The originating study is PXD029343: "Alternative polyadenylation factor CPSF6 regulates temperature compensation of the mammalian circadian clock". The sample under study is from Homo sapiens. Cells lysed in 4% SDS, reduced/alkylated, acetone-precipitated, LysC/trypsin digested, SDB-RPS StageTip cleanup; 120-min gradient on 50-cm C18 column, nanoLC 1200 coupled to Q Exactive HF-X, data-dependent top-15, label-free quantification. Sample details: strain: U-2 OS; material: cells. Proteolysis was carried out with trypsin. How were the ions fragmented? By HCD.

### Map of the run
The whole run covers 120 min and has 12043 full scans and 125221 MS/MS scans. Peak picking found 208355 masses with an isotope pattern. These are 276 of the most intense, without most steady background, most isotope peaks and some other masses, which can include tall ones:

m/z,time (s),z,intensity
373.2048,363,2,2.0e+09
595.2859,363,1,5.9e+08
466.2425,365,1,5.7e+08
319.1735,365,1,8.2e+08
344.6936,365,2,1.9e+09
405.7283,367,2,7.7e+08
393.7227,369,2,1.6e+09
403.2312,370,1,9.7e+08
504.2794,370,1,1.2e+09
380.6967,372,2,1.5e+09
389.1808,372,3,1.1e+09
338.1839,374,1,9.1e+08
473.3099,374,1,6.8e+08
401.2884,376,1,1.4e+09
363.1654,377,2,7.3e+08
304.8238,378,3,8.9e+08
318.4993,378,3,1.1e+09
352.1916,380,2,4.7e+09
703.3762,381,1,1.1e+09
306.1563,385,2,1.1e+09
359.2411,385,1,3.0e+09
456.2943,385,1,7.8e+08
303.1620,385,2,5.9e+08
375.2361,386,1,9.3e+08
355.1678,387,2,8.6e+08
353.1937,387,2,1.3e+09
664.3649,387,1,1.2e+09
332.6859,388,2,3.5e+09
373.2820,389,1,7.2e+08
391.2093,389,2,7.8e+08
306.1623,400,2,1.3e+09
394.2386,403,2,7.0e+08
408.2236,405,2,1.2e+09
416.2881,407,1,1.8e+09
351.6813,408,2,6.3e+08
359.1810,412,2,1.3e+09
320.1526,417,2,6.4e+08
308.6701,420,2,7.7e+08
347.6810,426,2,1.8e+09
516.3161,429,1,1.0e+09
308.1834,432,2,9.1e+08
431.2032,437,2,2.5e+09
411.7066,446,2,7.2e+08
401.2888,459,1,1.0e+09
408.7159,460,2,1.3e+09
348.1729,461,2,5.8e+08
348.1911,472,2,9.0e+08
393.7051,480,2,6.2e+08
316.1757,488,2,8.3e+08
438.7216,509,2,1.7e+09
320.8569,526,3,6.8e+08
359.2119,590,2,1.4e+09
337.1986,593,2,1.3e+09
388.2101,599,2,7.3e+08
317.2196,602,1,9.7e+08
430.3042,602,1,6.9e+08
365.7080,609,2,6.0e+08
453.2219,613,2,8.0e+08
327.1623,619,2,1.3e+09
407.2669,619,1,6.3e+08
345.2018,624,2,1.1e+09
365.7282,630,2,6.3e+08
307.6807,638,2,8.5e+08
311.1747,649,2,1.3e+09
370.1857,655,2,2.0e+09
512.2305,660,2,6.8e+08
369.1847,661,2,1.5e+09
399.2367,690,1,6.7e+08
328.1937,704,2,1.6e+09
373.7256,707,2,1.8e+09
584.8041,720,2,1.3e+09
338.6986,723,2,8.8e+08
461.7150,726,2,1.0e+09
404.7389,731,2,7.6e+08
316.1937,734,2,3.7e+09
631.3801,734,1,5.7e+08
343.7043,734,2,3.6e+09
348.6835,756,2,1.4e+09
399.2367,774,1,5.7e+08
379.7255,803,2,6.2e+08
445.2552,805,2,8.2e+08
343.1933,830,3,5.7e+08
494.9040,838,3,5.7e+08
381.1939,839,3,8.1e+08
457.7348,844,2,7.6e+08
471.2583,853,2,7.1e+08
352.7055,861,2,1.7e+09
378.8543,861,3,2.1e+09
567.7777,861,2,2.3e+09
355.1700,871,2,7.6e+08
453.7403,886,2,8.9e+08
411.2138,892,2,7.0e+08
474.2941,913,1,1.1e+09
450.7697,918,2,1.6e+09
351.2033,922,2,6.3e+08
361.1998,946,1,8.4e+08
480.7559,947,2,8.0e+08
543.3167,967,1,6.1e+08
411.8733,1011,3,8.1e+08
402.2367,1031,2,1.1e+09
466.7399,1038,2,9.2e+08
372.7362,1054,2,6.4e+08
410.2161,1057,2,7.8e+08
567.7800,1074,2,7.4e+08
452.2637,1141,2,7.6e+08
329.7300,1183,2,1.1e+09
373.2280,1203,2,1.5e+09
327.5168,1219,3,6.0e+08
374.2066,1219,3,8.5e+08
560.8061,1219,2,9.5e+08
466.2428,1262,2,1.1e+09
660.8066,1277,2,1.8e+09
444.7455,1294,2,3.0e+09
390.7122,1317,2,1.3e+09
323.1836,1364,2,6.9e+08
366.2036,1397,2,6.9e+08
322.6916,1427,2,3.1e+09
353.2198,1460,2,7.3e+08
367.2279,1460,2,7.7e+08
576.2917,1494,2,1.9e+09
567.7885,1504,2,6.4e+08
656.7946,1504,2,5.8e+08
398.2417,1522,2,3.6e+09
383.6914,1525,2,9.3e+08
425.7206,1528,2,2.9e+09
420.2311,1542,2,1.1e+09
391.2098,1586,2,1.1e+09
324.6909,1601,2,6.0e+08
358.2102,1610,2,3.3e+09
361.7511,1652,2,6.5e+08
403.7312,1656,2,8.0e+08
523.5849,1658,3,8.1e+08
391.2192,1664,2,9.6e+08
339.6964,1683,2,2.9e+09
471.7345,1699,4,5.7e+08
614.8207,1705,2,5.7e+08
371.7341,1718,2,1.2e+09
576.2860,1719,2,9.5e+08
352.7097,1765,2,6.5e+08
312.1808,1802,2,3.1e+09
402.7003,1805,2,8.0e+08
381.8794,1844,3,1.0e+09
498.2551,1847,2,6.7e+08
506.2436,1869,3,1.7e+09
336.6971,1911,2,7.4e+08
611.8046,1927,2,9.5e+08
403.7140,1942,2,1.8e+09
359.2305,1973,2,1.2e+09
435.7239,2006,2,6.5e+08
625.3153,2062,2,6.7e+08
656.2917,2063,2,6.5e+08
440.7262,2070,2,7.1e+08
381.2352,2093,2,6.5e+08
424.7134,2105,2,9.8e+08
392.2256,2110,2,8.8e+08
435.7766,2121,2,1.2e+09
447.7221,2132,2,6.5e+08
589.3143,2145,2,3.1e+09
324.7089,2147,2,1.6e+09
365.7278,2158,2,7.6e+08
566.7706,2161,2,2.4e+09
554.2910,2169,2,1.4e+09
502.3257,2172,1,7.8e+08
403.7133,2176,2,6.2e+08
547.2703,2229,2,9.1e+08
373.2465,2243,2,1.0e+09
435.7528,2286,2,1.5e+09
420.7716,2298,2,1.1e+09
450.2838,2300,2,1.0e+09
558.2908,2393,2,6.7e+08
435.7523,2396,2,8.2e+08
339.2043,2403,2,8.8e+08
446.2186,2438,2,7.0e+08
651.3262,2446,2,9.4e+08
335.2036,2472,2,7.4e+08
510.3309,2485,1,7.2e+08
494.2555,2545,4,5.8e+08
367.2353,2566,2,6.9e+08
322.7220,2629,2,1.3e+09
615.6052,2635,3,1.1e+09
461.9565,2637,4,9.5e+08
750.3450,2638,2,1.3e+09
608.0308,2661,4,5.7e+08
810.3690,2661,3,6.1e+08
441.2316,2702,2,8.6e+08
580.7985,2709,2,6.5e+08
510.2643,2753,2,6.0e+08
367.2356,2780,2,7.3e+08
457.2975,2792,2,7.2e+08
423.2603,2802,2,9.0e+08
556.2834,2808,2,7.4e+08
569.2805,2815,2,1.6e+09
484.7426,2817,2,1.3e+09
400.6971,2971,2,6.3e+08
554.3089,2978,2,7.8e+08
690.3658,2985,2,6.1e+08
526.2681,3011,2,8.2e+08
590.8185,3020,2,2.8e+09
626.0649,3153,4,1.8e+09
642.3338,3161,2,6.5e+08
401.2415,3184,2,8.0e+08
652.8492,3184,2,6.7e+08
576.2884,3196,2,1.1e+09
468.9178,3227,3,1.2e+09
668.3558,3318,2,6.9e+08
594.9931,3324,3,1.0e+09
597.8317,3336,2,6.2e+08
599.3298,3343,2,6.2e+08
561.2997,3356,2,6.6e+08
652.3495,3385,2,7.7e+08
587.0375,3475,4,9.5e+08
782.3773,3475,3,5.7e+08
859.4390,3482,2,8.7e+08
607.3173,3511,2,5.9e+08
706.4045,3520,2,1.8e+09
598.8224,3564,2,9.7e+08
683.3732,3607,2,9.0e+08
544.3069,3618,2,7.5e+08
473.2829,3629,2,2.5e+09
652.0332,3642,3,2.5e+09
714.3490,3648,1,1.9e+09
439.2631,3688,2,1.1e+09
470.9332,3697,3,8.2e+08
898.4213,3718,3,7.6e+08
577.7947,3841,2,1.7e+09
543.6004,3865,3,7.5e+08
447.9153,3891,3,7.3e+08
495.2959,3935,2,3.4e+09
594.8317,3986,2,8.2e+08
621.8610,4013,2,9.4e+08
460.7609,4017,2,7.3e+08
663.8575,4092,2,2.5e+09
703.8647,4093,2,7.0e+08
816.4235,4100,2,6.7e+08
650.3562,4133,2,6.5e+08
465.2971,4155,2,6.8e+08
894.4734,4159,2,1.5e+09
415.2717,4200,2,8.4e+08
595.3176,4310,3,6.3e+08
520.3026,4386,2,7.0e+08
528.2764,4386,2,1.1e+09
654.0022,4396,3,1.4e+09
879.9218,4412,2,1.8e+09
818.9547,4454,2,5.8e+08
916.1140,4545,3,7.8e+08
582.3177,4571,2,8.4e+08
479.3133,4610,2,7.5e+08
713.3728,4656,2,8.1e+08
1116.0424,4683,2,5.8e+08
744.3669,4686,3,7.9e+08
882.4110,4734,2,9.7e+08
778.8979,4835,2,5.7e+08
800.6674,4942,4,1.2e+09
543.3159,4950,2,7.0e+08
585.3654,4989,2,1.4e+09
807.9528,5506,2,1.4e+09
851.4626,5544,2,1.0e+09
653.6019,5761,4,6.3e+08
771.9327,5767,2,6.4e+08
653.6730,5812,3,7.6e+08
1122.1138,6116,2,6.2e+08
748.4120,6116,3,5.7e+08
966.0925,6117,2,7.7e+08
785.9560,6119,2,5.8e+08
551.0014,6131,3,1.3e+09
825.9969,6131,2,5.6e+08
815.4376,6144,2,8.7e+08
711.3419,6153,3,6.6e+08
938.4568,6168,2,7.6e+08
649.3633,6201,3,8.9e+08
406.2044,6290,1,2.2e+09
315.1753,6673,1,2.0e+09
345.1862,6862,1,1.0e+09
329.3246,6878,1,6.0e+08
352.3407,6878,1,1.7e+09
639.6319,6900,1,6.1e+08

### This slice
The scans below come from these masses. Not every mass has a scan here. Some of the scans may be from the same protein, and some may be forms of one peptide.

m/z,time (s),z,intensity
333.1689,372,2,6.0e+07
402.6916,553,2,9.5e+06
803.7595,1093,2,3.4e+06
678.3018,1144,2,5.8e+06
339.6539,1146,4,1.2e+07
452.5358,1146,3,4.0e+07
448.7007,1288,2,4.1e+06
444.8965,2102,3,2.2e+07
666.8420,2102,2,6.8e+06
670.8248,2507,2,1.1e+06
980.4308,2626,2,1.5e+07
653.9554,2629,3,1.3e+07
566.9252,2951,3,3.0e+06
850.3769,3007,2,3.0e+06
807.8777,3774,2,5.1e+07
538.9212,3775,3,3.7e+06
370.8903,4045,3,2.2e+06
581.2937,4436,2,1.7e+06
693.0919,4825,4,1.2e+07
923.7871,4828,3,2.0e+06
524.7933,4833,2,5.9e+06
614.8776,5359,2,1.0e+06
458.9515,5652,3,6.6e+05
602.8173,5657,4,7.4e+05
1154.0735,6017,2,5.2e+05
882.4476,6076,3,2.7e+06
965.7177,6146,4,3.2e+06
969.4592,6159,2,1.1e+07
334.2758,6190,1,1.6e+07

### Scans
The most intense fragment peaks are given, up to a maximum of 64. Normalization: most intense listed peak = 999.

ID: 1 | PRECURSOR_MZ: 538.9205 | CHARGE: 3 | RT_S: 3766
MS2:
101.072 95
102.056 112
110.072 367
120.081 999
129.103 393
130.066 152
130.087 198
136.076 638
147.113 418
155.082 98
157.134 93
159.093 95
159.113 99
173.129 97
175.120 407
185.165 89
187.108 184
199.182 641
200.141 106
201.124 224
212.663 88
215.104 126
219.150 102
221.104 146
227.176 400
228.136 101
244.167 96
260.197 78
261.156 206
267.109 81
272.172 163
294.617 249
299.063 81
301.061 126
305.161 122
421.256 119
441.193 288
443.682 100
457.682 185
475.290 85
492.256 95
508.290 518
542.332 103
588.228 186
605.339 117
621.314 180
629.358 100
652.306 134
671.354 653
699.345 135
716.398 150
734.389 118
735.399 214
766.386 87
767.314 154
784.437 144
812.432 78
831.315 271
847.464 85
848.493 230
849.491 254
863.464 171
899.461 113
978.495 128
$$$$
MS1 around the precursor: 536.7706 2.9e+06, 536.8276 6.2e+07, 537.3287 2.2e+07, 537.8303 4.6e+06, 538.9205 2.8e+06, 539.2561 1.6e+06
Leading candidate: HM[+15.9949]GVM[+15.9949]AGDIYSVFR [confident, 99%]
Annotated peaks: imm H (110.072), imm F (120.081), imm Y (136.076), int SV-CO (159.113), y1 (175.120), int SV (187.108), b2-CH4SO (221.104), b5²⁺ (294.617), y2-NH3 (305.161), y3 (421.256), b4 (441.193), y4 (508.290), b5 (588.228), y5 (671.354), b8-CH4SO (767.314), y6 (784.437), b8 (831.315), y7 (899.461)

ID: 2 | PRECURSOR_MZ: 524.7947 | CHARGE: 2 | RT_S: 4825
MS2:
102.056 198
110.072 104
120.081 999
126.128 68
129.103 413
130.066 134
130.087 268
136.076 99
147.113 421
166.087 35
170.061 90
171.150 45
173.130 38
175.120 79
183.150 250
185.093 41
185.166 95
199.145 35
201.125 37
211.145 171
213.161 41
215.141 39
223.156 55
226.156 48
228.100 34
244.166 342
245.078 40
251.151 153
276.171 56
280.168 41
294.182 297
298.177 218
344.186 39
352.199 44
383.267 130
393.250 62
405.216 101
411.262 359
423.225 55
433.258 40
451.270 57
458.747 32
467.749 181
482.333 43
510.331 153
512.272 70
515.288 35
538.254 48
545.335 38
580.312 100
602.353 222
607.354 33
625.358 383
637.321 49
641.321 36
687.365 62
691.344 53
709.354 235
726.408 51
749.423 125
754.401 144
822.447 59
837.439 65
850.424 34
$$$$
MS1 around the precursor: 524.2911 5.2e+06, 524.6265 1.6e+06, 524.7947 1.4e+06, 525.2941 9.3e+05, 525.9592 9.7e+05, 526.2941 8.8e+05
Leading candidate: unassigned

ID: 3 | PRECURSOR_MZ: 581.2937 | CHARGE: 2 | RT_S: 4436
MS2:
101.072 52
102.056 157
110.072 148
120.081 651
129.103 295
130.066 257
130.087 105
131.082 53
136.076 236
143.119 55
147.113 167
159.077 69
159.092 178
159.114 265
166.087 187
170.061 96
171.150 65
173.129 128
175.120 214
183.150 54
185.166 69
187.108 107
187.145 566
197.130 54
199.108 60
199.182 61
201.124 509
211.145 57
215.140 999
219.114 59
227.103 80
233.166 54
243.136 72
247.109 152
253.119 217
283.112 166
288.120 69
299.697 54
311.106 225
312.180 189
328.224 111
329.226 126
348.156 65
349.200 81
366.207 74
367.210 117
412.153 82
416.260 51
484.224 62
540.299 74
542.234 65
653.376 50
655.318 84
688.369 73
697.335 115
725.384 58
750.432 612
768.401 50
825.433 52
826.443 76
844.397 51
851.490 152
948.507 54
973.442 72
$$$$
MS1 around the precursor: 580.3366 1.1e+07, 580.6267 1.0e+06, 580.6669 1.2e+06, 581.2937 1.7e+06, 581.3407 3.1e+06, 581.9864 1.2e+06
Leading candidate: M[+15.9949]YTPLFFAR [confident, 99%]
Annotated peaks: imm F (120.081), imm Y (136.076), y1 (175.120), b2-CH4SO (247.109), a2 (283.112), b2 (311.106), b3-CH4SO (348.156), y6-NH3²⁺ (367.210), b3 (412.153), y4 (540.299), y5 (653.376), y6 (750.432), y7 (851.490)

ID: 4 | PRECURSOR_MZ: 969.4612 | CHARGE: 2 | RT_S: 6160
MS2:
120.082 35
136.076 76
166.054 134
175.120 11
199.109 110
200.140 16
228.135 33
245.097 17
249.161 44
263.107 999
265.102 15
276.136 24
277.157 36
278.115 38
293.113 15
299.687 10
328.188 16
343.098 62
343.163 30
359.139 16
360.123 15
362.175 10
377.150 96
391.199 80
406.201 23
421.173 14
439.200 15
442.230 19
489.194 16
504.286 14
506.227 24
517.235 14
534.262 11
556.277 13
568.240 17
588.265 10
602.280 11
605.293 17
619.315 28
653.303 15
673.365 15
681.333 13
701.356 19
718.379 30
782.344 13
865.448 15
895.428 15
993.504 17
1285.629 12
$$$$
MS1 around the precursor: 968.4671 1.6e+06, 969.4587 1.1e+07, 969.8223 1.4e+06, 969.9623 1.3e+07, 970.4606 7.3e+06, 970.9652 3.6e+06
Leading candidate: LYNLDVFQYELYNPM[+15.9949] [confident, 99%]
Annotated peaks: imm F (120.082), imm Y (136.076), y1 (166.054), y2-CH4SO (199.109), int NL-CO (200.140), int NL (228.135), y2-H2O (245.097), a2 (249.161), y2 (263.107), int FQ (276.136), b2 (277.157), int YN (278.115), int YE (293.113), int LDV (328.188), int NLD (343.163), y3-H2O (359.139), y3-NH3 (360.123), int DVF (362.175), y3 (377.150), b3 (391.199), int YEL (406.201), int QYE (421.173), int FQY (439.200), int NLDV (442.230), b4 (504.286), int YNLD (506.227), int QYEL (534.262), int FQYE (568.240), b5-NH3 (602.280), b5 (619.315), y5 (653.303), b6-NH3 (701.356), b6 (718.379), y6 (782.344), b7 (865.448), b8 (993.504), b10 (1285.629)

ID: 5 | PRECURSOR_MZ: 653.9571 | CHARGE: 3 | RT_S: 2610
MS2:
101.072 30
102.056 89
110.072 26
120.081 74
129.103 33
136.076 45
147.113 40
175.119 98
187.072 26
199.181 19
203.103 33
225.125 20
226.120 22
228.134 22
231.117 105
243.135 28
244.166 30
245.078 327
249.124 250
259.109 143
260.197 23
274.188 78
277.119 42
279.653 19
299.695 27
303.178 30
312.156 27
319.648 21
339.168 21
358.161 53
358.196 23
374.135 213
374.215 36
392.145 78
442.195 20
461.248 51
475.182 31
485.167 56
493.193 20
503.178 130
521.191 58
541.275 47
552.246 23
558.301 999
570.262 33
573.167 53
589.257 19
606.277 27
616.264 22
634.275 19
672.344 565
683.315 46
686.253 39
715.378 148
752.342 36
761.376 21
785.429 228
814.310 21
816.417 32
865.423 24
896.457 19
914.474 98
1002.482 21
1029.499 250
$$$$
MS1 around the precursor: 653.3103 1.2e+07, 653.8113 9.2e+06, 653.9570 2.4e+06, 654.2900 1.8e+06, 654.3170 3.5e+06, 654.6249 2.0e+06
Leading candidate: M[+15.9949]M[+15.9949]DYLQGSGETPQTDVR [fairly confident, 90%]
Annotated peaks: imm Q (101.072), imm E (102.056), imm Y (136.076), y1 (175.119), y2 (274.188), y6²⁺ (358.196), b4 (573.167), b5 (686.253), y6 (715.378), b6 (814.310), y7 (816.417), y9 (1002.482)
Likely also present: EFDELNPSAQR, charge 2, m/z 653.31; its peaks: b2 (277.119), y2 (303.178), y3 (374.215), b3 (392.145), y4 (461.248), b4 (521.191), y5 (558.301), b5 (634.275), y6 (672.344), y7 (785.429), y8 (914.474), y9 (1029.499)

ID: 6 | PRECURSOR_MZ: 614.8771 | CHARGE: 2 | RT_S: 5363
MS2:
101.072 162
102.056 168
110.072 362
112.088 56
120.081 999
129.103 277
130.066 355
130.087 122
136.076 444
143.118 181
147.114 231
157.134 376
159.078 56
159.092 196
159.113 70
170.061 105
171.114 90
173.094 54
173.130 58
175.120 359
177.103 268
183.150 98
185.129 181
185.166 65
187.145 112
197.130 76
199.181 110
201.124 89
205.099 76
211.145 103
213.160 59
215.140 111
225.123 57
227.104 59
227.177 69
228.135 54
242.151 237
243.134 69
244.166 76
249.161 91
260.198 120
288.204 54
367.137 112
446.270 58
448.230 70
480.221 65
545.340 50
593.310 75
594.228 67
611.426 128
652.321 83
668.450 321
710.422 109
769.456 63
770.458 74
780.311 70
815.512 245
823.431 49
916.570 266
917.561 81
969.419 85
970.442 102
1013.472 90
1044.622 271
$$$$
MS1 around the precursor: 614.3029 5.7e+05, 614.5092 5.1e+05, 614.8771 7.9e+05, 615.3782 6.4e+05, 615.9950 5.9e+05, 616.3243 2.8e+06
Leading candidate: ALGATFGPLLLR [confident, 99%]
Annotated peaks: imm R-NH3 (112.088), imm F (120.081), a2 (157.134), y1 (175.120), b2 (185.129), b3 (242.151), y2 (288.204), y5 (611.426), y6 (668.450), y7 (815.512), y8 (916.570), y10 (1044.622)

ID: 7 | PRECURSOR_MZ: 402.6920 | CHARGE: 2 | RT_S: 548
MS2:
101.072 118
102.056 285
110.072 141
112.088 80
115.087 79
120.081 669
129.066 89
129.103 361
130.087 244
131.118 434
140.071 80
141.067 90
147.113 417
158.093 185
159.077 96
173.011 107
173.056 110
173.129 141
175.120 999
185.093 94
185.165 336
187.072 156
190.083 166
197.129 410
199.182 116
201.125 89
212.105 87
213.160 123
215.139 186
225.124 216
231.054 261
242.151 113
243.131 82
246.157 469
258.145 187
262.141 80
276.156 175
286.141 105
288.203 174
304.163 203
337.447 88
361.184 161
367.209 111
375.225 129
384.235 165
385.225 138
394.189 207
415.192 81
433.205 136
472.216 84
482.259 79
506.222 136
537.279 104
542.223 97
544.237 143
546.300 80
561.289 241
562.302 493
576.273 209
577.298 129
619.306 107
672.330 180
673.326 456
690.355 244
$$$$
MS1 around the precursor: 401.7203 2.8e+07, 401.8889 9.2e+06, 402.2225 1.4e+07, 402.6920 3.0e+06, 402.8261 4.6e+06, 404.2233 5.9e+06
Leading candidate: DANEVEK [leaning, 70%]; else DAGADLDK [doubtful, 20%]
Annotated peaks, assuming the first: imm E (102.056), y1-H2O (129.103), y1-NH3 (130.087), y1 (147.113), a2 (159.077), b2 (187.072), y2-H2O (258.145), y2 (276.156), y3 (375.225), y6-NH3 (672.330)

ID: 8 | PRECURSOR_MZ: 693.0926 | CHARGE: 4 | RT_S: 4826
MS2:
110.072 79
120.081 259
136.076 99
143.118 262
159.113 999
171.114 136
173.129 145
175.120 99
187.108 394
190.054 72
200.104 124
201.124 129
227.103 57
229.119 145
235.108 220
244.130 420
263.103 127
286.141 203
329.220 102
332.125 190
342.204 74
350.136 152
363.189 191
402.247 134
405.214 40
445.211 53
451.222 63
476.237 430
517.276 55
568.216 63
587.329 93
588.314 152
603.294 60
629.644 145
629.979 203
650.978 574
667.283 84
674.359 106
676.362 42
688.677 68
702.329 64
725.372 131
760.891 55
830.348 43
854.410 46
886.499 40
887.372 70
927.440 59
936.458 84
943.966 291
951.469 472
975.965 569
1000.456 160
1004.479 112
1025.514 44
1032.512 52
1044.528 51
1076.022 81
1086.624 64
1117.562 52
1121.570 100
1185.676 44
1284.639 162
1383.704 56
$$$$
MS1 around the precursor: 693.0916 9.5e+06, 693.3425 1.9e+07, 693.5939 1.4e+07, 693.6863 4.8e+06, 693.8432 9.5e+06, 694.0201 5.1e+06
Leading candidate: SVGLDFSLPGM[+15.9949]EHVYGIPEHADNLR [fairly confident, 95%]
Annotated peaks: imm H (110.072), imm F (120.081), imm Y (136.076), int GL-CO (143.118), a2 (159.113), int GL (171.114), int SL-CO (173.129), y1 (175.120), b2 (187.108), int SL (201.124), int PE (227.103), int LD (229.119), int FS (235.108), b3 (244.130), int DF (263.103), int GLD (286.141), int DFS-H2O (332.125), int DFS (350.136), y6²⁺ (363.189), y3 (402.247), y8²⁺ (476.237), y4 (517.276), y5 (588.314), y17³⁺ (650.978), y18³⁺ (688.677), y6 (725.372), y13²⁺ (760.891), y7 (854.410), y16²⁺ (927.440), y17-CH4SO²⁺ (943.966), y8 (951.469), y17²⁺ (975.965), y18²⁺ (1032.512), y19²⁺ (1076.022), y10 (1121.570), y11 (1284.639), y12 (1383.704)

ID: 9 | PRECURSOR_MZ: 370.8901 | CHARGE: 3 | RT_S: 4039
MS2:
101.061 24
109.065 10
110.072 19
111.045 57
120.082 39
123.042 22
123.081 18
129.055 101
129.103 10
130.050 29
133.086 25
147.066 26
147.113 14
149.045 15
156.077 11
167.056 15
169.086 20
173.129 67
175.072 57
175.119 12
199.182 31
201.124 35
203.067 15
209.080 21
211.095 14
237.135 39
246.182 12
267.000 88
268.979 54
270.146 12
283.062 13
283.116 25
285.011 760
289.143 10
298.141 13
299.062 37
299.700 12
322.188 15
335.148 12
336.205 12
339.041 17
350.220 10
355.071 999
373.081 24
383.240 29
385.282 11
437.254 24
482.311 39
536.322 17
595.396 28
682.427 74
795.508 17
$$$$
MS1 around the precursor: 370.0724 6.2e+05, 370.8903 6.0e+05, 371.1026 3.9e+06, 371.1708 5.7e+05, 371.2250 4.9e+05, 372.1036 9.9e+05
Leading candidate: DSILSIVHVK [fairly confident, 90%]
Annotated peaks: imm H (110.072), y1-H2O (129.103), y1 (147.113), a2 (175.072), b2 (203.067), y2 (246.182), b3-H2O (298.141), y3 (383.240), y4 (482.311), y5 (595.396), y6 (682.427), y7 (795.508)

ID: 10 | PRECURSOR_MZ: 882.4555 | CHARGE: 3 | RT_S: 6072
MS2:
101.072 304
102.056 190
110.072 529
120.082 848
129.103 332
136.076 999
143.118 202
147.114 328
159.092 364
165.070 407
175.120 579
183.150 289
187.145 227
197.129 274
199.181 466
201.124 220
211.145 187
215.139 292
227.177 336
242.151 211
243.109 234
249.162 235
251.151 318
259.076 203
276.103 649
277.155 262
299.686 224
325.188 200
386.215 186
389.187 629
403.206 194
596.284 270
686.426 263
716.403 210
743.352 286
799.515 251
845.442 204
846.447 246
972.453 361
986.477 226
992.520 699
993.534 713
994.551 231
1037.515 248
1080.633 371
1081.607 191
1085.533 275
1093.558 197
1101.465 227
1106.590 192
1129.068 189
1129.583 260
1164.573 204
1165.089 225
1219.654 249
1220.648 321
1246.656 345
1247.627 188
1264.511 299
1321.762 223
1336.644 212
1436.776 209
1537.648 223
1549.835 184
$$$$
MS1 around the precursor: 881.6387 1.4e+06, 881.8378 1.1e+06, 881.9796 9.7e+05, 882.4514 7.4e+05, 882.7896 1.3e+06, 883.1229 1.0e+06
Leading candidate: M[+15.9949]QLANTEEYIDGALSGHLGEVLIR [fairly confident, 90%]
Annotated peaks: imm Q (101.072), imm E (102.056), imm H (110.072), imm Y (136.076), y1 (175.120), int GAL (242.151), b2-NH3 (259.076), b2 (276.103), b3-CH4SO (325.188), b3 (389.187), y6 (686.426), y7 (799.515), y10 (1080.633), y20²⁺ (1093.558), y21²⁺ (1129.068), y13 (1321.762), y14 (1436.776)

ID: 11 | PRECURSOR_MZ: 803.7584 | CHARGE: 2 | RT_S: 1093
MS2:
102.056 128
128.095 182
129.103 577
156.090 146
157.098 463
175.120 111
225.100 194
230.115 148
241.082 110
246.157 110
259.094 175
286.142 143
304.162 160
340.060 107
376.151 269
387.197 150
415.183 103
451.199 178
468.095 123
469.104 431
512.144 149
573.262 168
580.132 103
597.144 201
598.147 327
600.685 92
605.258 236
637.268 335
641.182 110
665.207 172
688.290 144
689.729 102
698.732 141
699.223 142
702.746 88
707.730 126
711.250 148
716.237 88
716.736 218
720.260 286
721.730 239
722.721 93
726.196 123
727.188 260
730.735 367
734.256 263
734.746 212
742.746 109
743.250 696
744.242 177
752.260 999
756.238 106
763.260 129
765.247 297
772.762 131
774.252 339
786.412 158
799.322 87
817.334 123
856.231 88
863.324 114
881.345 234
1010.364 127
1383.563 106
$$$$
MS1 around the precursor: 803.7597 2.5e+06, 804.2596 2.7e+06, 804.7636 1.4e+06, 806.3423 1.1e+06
Leading candidate: GVEEEEEDGEM[+15.9949]RE plus an iron(III) ion in place of three protons (+52.911 Da), site not determined [fairly confident, 90%]
Annotated peaks: imm E (102.056), a2 (129.103), b2 (157.098), b3 (286.142), y2 (304.162), y3 (451.199), b4 (468.095), y5-CH4SO (573.262), b5 (597.144), y5 (637.268), y6-CH4SO (688.290), y7-CH4SO (817.334), y7-H2O (863.324), y7 (881.345), y8 (1010.364)

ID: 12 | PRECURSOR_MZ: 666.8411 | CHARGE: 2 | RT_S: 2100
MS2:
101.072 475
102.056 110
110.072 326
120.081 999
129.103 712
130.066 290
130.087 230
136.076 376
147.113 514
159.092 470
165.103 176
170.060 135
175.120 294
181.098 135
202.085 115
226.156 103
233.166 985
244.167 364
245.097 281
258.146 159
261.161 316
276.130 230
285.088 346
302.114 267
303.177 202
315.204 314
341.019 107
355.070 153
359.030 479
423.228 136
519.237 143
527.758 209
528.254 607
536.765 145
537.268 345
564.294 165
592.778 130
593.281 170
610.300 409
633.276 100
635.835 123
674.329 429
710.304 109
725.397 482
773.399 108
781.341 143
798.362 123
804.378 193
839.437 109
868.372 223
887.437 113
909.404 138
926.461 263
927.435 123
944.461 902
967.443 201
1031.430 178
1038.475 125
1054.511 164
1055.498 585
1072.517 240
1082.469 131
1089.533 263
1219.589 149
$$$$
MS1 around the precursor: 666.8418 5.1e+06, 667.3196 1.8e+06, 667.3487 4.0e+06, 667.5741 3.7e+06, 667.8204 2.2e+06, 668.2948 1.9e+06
Leading candidate: IFQGNVHNFEK [confident, 99%]
Annotated peaks: imm Q (101.072), imm E (102.056), imm H (110.072), imm F (120.081), y1-H2O (129.103), y1-NH3 (130.087), y1 (147.113), a2 (233.166), y2-H2O (258.146), b2 (261.161), y3 (423.228), y9-H2O²⁺ (527.758), y9-NH3²⁺ (528.254), y9²⁺ (536.765), y4 (537.268), y10²⁺ (610.300), y5 (674.329), y6 (773.399), y7 (887.437), y8-H2O (926.461), y8-NH3 (927.435), y8 (944.461), y9-H2O (1054.511), y9-NH3 (1055.498), y9 (1072.517), y10 (1219.589)

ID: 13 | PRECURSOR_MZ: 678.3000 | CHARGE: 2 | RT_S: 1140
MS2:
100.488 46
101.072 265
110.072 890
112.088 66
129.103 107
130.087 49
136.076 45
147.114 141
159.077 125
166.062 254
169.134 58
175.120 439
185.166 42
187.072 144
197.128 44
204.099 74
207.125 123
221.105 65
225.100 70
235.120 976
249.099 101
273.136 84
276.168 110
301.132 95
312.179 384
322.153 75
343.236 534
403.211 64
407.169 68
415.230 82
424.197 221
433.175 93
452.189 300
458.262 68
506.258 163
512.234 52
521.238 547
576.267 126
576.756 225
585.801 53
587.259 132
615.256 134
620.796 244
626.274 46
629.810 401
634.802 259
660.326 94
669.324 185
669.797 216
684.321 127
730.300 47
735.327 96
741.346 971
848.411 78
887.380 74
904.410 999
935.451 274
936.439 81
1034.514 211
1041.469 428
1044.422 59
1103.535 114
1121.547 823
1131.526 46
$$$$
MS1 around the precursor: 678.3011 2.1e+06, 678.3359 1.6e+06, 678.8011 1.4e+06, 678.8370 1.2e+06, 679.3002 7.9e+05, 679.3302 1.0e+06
Leading candidate: DAQHYGGWEHR [confident, 99%]
Annotated peaks: imm Q (101.072), imm H (110.072), imm R-NH3 (112.088), imm Y (136.076), a2 (159.077), y1 (175.120), b2 (187.072), int HY-CO (273.136), int HY (301.132), y2 (312.179), y3-NH3 (424.197), b4 (452.189), y8-H2O²⁺ (512.234), y8²⁺ (521.238), y9-H2O²⁺ (576.267), y9-NH3²⁺ (576.756), a5 (587.259), b5 (615.256), y5 (684.321), y6 (741.346), y7-NH3 (887.380), y7 (904.410), y8 (1041.469), b9 (1044.422)

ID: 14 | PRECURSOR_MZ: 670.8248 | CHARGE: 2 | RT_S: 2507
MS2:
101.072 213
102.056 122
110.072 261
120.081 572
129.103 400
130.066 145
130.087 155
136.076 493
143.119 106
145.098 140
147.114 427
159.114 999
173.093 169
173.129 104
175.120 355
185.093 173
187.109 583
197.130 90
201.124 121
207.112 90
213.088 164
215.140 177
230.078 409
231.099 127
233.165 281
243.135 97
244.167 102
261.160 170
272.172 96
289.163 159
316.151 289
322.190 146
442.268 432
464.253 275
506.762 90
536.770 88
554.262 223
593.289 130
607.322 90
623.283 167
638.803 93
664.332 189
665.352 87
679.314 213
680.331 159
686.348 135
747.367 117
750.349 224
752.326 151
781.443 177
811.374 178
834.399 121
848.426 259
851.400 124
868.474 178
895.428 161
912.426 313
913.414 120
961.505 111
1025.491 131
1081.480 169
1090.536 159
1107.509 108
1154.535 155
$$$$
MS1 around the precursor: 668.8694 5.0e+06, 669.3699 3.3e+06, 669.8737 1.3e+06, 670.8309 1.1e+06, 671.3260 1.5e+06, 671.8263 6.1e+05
Leading candidate: SVELTM[+15.9949]AEGPYK [confident, 99%]
Annotated peaks: imm E (102.056), y1-H2O (129.103), y1-NH3 (130.087), imm Y (136.076), y1 (147.114), a2 (159.114), b2 (187.109), b3 (316.151), y4 (464.253), y5 (593.289), y6 (664.332), y7-CH4SO (747.367), y7 (811.374), y8 (912.426), y9-CH4SO (961.505), y9 (1025.491), y10 (1154.535)

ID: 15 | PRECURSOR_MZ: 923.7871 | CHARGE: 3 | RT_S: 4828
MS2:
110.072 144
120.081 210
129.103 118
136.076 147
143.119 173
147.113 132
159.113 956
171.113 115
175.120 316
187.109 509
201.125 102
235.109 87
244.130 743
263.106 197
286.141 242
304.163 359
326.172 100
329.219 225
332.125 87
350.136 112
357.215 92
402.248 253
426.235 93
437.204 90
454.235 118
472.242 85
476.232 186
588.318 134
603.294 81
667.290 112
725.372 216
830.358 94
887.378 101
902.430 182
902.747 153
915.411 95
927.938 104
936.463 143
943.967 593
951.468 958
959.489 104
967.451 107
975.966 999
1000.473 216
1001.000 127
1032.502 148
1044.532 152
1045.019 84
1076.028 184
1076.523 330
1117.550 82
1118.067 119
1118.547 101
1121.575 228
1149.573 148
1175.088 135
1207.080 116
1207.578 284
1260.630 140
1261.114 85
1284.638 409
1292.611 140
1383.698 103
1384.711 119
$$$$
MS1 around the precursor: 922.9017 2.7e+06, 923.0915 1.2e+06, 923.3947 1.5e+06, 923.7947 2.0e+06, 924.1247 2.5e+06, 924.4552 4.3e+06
The same neutral mass as scan 8, in a different charge state and at about the same time. Shared peaks include that scan's y8, y8²⁺, y10, y11, y12, y17²⁺, y18²⁺ and y19²⁺.
Leading candidate: SVGLDFSLPGM[+15.9949]EHVYGIPEHADNLR [fairly confident, 85%]; else SVGLDFSLP[+15.9949]GMEHVYGIPEHADNLR [doubtful, 10%]
Annotated peaks, assuming the first: imm H (110.072), imm F (120.081), imm Y (136.076), int GL-CO (143.119), a2 (159.113), int GL (171.113), y1 (175.120), b2 (187.109), int SL (201.125), int FS (235.109), b3 (244.130), int DF (263.106), int GLD (286.141), a4 (329.219), int DFS-H2O (332.125), int DFS (350.136), b4 (357.215), y3 (402.248), b5-H2O (454.235), b5 (472.242), y8²⁺ (476.232), y5 (588.318), int PGM[+15.9949]EHV (667.290), y6 (725.372), y17-CH4SO²⁺ (943.967), y8 (951.468), y17-NH3²⁺ (967.451), y17²⁺ (975.966), y18²⁺ (1032.502), y19²⁺ (1076.028), y19²⁺+i (1076.523), y10 (1121.575), y21²⁺ (1207.080), y21²⁺+i (1207.578), y11 (1284.638), y12 (1383.698), y12+i (1384.711)

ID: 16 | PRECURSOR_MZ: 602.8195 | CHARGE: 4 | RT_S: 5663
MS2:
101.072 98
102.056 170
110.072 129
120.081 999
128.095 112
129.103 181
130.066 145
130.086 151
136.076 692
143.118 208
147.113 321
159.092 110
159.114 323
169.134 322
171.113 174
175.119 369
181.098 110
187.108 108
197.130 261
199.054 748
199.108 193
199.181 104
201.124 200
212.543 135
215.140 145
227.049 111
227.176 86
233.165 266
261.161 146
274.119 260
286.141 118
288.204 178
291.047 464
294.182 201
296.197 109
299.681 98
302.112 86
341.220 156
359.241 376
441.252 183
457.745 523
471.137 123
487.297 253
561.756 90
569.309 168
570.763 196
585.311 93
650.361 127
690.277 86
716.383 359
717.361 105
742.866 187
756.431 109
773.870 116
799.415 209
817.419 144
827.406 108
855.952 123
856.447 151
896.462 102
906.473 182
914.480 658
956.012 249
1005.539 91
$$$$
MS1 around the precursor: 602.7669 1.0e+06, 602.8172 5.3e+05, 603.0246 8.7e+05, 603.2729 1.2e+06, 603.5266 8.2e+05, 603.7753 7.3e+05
Leading candidate: DWPVVTLIAEDDRHYNIPVR [fairly confident, 90%]
Annotated peaks: imm E (102.056), imm H (110.072), imm Y (136.076), imm W (159.092), y1 (175.119), a2 (274.119), int PVV (296.197), b2 (302.112), y9²⁺ (585.311), y12²⁺ (742.866), y13²⁺ (799.415), y14²⁺ (855.952), y14²⁺+i (856.447), y15²⁺ (906.473), y16²⁺ (956.012), y17²⁺ (1005.539)

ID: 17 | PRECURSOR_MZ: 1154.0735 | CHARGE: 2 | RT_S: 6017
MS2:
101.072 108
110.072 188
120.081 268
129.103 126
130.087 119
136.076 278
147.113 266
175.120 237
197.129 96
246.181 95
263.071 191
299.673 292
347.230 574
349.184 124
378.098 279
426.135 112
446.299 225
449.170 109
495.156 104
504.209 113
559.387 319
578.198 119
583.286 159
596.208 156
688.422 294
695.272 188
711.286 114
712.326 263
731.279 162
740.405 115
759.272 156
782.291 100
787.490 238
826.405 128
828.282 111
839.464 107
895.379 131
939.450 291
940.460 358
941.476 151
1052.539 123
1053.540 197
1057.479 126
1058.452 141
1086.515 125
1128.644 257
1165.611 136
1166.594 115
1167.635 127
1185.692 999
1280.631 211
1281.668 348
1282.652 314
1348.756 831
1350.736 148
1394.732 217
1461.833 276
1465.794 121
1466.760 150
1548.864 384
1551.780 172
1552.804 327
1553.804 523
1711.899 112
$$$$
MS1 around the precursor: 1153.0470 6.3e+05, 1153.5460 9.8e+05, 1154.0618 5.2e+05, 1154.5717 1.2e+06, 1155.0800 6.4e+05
Leading candidate: FADDM[+15.9949]YSLYGGNAVVELVTVK [confident, 99%]
Annotated peaks: imm F (120.081), y1-H2O (129.103), y1-NH3 (130.087), imm Y (136.076), y1 (147.113), y2 (246.181), int DM[+15.9949] (263.071), y3 (347.230), int DDM[+15.9949] (378.098), int DM[+15.9949]Y (426.135), y4 (446.299), b4 (449.170), y5 (559.387), b5-H2O (578.198), b5 (596.208), y6 (688.422), b6-CH4SO (695.272), b6 (759.272), y7 (787.490), b7-H2O (828.282), b8-CH4SO (895.379), b9-CH4SO (1058.452), y11 (1128.644), y12 (1185.692), y13 (1348.756), y14 (1461.833), y15 (1548.864), y16 (1711.899)
Likely also present: SSM[+15.9949]GM[+15.9949]DISAIDLINIESFSSR, charge 2, m/z 1153.04; its peaks: y1 (175.120), y3 (349.184), y5 (583.286), y6 (712.326), y8 (939.450), y9 (1052.539)

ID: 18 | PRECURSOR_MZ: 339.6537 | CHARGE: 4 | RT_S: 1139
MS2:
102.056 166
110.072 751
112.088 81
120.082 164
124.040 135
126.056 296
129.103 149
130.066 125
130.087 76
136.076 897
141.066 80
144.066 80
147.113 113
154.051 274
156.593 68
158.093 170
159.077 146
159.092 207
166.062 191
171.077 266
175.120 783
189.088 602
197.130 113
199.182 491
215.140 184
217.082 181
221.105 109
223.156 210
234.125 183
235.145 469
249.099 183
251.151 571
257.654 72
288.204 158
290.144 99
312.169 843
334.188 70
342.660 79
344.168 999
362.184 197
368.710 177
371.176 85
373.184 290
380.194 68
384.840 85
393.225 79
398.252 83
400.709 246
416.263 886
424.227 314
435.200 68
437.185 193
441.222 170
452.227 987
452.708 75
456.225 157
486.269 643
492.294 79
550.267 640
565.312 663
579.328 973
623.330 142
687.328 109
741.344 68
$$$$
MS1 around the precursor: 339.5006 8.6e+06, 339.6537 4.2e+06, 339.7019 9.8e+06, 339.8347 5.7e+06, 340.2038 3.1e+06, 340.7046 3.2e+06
Leading candidate: DAQHYGGWEHR [confident, 99%]
Annotated peaks: imm E (102.056), imm H (110.072), imm R-NH3 (112.088), imm Y (136.076), y2²⁺ (156.593), y1-NH3 (158.093), a2 (159.077), imm W (159.092), y1 (175.120), y6²⁺ (371.176), y3 (441.222), y7²⁺ (452.708), y6 (741.344)

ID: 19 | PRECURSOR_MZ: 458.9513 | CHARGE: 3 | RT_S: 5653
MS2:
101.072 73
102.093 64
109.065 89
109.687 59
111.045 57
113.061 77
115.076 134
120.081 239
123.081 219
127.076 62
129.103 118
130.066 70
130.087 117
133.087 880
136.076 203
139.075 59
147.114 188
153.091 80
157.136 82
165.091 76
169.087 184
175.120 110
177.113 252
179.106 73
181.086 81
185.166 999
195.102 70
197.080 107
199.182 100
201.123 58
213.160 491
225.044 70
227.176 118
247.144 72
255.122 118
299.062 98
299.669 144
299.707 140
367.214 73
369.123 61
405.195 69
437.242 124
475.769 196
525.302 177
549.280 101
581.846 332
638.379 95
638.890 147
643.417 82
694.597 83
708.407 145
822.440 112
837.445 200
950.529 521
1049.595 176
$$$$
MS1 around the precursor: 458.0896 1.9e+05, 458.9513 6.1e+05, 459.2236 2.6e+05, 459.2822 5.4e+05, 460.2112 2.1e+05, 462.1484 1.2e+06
Leading candidate: VLLVLELQGLQK plus a sodium ion in place of a proton (+21.982 Da), site not determined [fairly confident, 90%]
Annotated peaks: imm Q (101.072), y1-H2O (129.103), y1-NH3 (130.087), y1 (147.114), a2 (185.166), b2 (213.160), y8²⁺ (475.769), y9²⁺ (525.302), y10²⁺ (581.846), y11²⁺ (638.379), y7 (837.445), y8 (950.529), y9 (1049.595)

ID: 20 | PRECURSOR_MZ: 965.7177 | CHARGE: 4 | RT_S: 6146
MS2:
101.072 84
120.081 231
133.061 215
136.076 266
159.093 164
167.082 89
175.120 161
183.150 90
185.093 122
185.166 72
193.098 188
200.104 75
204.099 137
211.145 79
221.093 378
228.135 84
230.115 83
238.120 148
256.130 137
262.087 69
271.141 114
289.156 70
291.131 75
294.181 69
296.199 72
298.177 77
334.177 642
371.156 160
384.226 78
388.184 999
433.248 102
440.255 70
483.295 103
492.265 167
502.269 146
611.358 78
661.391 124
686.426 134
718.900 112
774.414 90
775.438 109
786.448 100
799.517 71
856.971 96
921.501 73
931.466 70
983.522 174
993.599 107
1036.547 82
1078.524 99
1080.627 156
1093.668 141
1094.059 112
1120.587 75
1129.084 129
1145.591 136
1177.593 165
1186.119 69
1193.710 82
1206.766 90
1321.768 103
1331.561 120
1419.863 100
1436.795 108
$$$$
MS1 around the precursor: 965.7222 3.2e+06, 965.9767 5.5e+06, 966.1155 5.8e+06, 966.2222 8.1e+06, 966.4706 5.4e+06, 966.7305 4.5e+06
Relative to scan 10, the neutral mass is about 1214.50 Da heavier. Recurring here: that scan's y1, y6, y7, y10, y13, y14 and y21²⁺.
Leading candidate: GYLVSVDGYM[+15.9949]NM[+15.9949]QLANTEEYIDGALSGHLGEVLIR [fairly confident, 90%]
Annotated peaks: imm Q (101.072), imm Y (136.076), y1 (175.120), a2 (193.098), b2 (221.093), b3 (334.177), b4 (433.248), b5-H2O (502.269), y13²⁺ (661.391), y6 (686.426), y14²⁺ (718.900), y15²⁺ (775.438), y7 (799.517), y16²⁺ (856.971), y17²⁺ (921.501), y9 (993.599), y19²⁺ (1036.547), y10 (1080.627), y21-NH3²⁺ (1120.587), y21²⁺ (1129.084), y11 (1193.710), y13 (1321.768), y14 (1436.795)

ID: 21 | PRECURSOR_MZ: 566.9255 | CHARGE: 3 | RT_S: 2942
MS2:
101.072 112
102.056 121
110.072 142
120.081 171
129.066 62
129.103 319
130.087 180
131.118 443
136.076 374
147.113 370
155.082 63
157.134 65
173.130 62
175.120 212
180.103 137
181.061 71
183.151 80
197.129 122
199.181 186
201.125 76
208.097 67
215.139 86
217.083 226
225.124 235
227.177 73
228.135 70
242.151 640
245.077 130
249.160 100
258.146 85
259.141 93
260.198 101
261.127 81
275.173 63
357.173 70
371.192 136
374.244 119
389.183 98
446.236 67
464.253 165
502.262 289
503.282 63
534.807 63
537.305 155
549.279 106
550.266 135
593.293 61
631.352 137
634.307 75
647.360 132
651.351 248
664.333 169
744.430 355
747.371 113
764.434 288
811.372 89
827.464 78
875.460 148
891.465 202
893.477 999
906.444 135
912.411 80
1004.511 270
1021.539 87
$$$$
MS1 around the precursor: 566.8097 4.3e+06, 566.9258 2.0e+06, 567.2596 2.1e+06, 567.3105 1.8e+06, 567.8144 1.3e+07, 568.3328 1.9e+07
Against scan 14, the neutral mass is about 358.12 Da heavier. Shared peaks include scan 14's y1, y4, y5, y6, y7 and y8.
Leading candidate: DENSVELTM[+15.9949]AEGPYK [confident, 99%]
Annotated peaks: imm E (102.056), y1-H2O (129.103), y1-NH3 (130.087), imm Y (136.076), y1 (147.113), a2 (217.083), b2 (245.077), y4 (464.253), y5 (593.293), y6 (664.333), y7-CH4SO (747.371), y7 (811.372), y8 (912.411)

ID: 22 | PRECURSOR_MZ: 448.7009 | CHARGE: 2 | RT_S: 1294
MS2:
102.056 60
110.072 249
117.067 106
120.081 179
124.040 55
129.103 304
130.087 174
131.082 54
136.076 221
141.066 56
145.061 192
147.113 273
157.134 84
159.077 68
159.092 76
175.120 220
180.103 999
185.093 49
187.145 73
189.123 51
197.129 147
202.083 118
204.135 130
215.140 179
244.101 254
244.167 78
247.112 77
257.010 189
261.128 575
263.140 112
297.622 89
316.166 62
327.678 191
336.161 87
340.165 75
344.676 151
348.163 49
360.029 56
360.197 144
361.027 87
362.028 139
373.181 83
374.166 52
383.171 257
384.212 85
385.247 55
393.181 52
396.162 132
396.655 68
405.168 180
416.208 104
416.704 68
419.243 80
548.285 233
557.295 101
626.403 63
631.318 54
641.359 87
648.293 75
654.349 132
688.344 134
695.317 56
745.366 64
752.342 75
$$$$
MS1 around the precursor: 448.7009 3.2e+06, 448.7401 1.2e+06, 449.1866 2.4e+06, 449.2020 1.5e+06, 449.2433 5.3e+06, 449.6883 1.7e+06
Leading candidate: SGGM[+15.9949]ERPF [leaning, 70%]
Annotated peaks: imm E (102.056), a2 (117.067), imm F (120.081), b2 (145.061), b3 (202.083), y2 (263.140), y5-CH4SO²⁺ (316.166), y5²⁺ (348.163), p-CH4SO²⁺ (416.704), y3 (419.243), y4 (548.285), y6-CH4SO (688.344), y5 (695.317), y7-CH4SO (745.366), y6 (752.342)

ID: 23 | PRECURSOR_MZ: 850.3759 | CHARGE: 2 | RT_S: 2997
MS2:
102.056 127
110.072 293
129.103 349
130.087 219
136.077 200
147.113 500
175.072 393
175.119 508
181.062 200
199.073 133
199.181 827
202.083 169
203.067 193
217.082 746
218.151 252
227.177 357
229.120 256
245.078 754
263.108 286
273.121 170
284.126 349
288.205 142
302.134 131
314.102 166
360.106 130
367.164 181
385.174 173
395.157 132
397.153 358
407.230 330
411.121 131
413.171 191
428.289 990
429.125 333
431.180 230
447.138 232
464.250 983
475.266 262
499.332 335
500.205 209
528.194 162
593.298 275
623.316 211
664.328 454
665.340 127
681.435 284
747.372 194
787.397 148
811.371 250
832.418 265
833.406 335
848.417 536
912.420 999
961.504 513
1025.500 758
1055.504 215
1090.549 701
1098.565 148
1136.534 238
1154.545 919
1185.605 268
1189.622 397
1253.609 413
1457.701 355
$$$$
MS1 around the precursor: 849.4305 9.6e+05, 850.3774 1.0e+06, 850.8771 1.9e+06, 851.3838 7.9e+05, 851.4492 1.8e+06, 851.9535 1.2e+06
Compared with scan 21, the neutral mass is about 0.98 Da heavier. Shared peaks include that scan's b2, y1, y4, y5, y6, y7 and y8.
Leading candidate: DEN[+0.9840]SVELTM[+15.9949]AEGPYK [confident, 99%]
Annotated peaks: imm E (102.056), y1-H2O (129.103), y1-NH3 (130.087), imm Y (136.077), y1 (147.113), int N[+0.9840]S-CO (175.072), int N[+0.9840]S (203.067), a2 (217.082), int VE (229.120), b2 (245.078), int EGP (284.126), int N[+0.9840]SV (302.134), b3 (360.106), y3 (407.230), b4-H2O (429.125), int EN[+0.9840]SV (431.180), b4 (447.138), y4 (464.250), b5-H2O (528.194), y5 (593.298), y6 (664.328), y7-CH4SO (747.372), y7 (811.371), y8-CH4SO (848.417), y8 (912.420), y9-CH4SO (961.504), y9 (1025.500), y10-CH4SO (1090.549), y10-H2O (1136.534), y10 (1154.545), y11 (1253.609)

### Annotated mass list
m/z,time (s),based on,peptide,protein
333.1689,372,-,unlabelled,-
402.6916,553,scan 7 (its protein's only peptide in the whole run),DANEVEK (uncertain),"SCIN, if the peptide is right (rests on one peptide)"
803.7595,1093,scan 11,"GVEEEEEDGEM[+15.9949]RE plus an iron(III) ion in place of three protons (+52.911 Da), site not determined",SNRPF
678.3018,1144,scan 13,DAQHYGGWEHR,GANAB
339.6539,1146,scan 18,DAQHYGGWEHR,GANAB
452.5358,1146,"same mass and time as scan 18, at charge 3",DAQHYGGWEHR,GANAB
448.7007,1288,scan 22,SGGM[+15.9949]ERPF (uncertain),"GANAB, if the peptide is right"
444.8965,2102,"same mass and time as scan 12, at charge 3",IFQGNVHNFEK,SNRNP40
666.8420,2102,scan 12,IFQGNVHNFEK,SNRNP40
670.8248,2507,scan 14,SVELTM[+15.9949]AEGPYK,GANAB
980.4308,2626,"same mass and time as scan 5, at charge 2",M[+15.9949]M[+15.9949]DYLQGSGETPQTDVR,GANAB
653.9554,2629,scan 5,M[+15.9949]M[+15.9949]DYLQGSGETPQTDVR,GANAB
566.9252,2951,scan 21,DENSVELTM[+15.9949]AEGPYK,GANAB
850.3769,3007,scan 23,DEN[+0.9840]SVELTM[+15.9949]AEGPYK,GANAB
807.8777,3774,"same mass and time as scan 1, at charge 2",HM[+15.9949]GVM[+15.9949]AGDIYSVFR,PLIN2
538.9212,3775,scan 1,HM[+15.9949]GVM[+15.9949]AGDIYSVFR,PLIN2
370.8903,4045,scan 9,DSILSIVHVK,SPAG9
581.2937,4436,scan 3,M[+15.9949]YTPLFFAR,FBXO9
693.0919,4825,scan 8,SVGLDFSLPGM[+15.9949]EHVYGIPEHADNLR,GANAB
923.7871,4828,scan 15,SVGLDFSLPGM[+15.9949]EHVYGIPEHADNLR (site uncertain),GANAB
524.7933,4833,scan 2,unlabelled,-
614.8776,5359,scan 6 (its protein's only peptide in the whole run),ALGATFGPLLLR,PIK3R2 (rests on one peptide)
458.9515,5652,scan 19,VLLVLELQGLQK with a sodium ion in place of a proton (+21.982 Da); the site is not settled,GANAB
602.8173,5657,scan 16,DWPVVTLIAEDDRHYNIPVR,OTULIN
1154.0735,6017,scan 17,FADDM[+15.9949]YSLYGGNAVVELVTVK,ATP6AP2
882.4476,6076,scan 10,M[+15.9949]QLANTEEYIDGALSGHLGEVLIR,SNRPF
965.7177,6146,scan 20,GYLVSVDGYM[+15.9949]NM[+15.9949]QLANTEEYIDGALSGHLGEVLIR,SNRPF
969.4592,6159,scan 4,LYNLDVFQYELYNPM[+15.9949],GANAB
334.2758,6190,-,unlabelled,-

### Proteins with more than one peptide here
- Scans 4, 5, 8, 13, 14, 15, 18, 19, 21 and 23: 7 peptides of Neutral alpha-glucosidase AB (GANAB, Q14697). These scans cover residues 85-96, 134-148, 243-267, 279-293, 338-354 and 559-569 of its 944 residues. Scan 22 may belong here too.
- Scans 10, 11 and 20: 3 peptides of Small nuclear ribonucleoprotein F (SNRPF, P62306). These scans cover residues 31-65 and 74-86 of its 86 residues.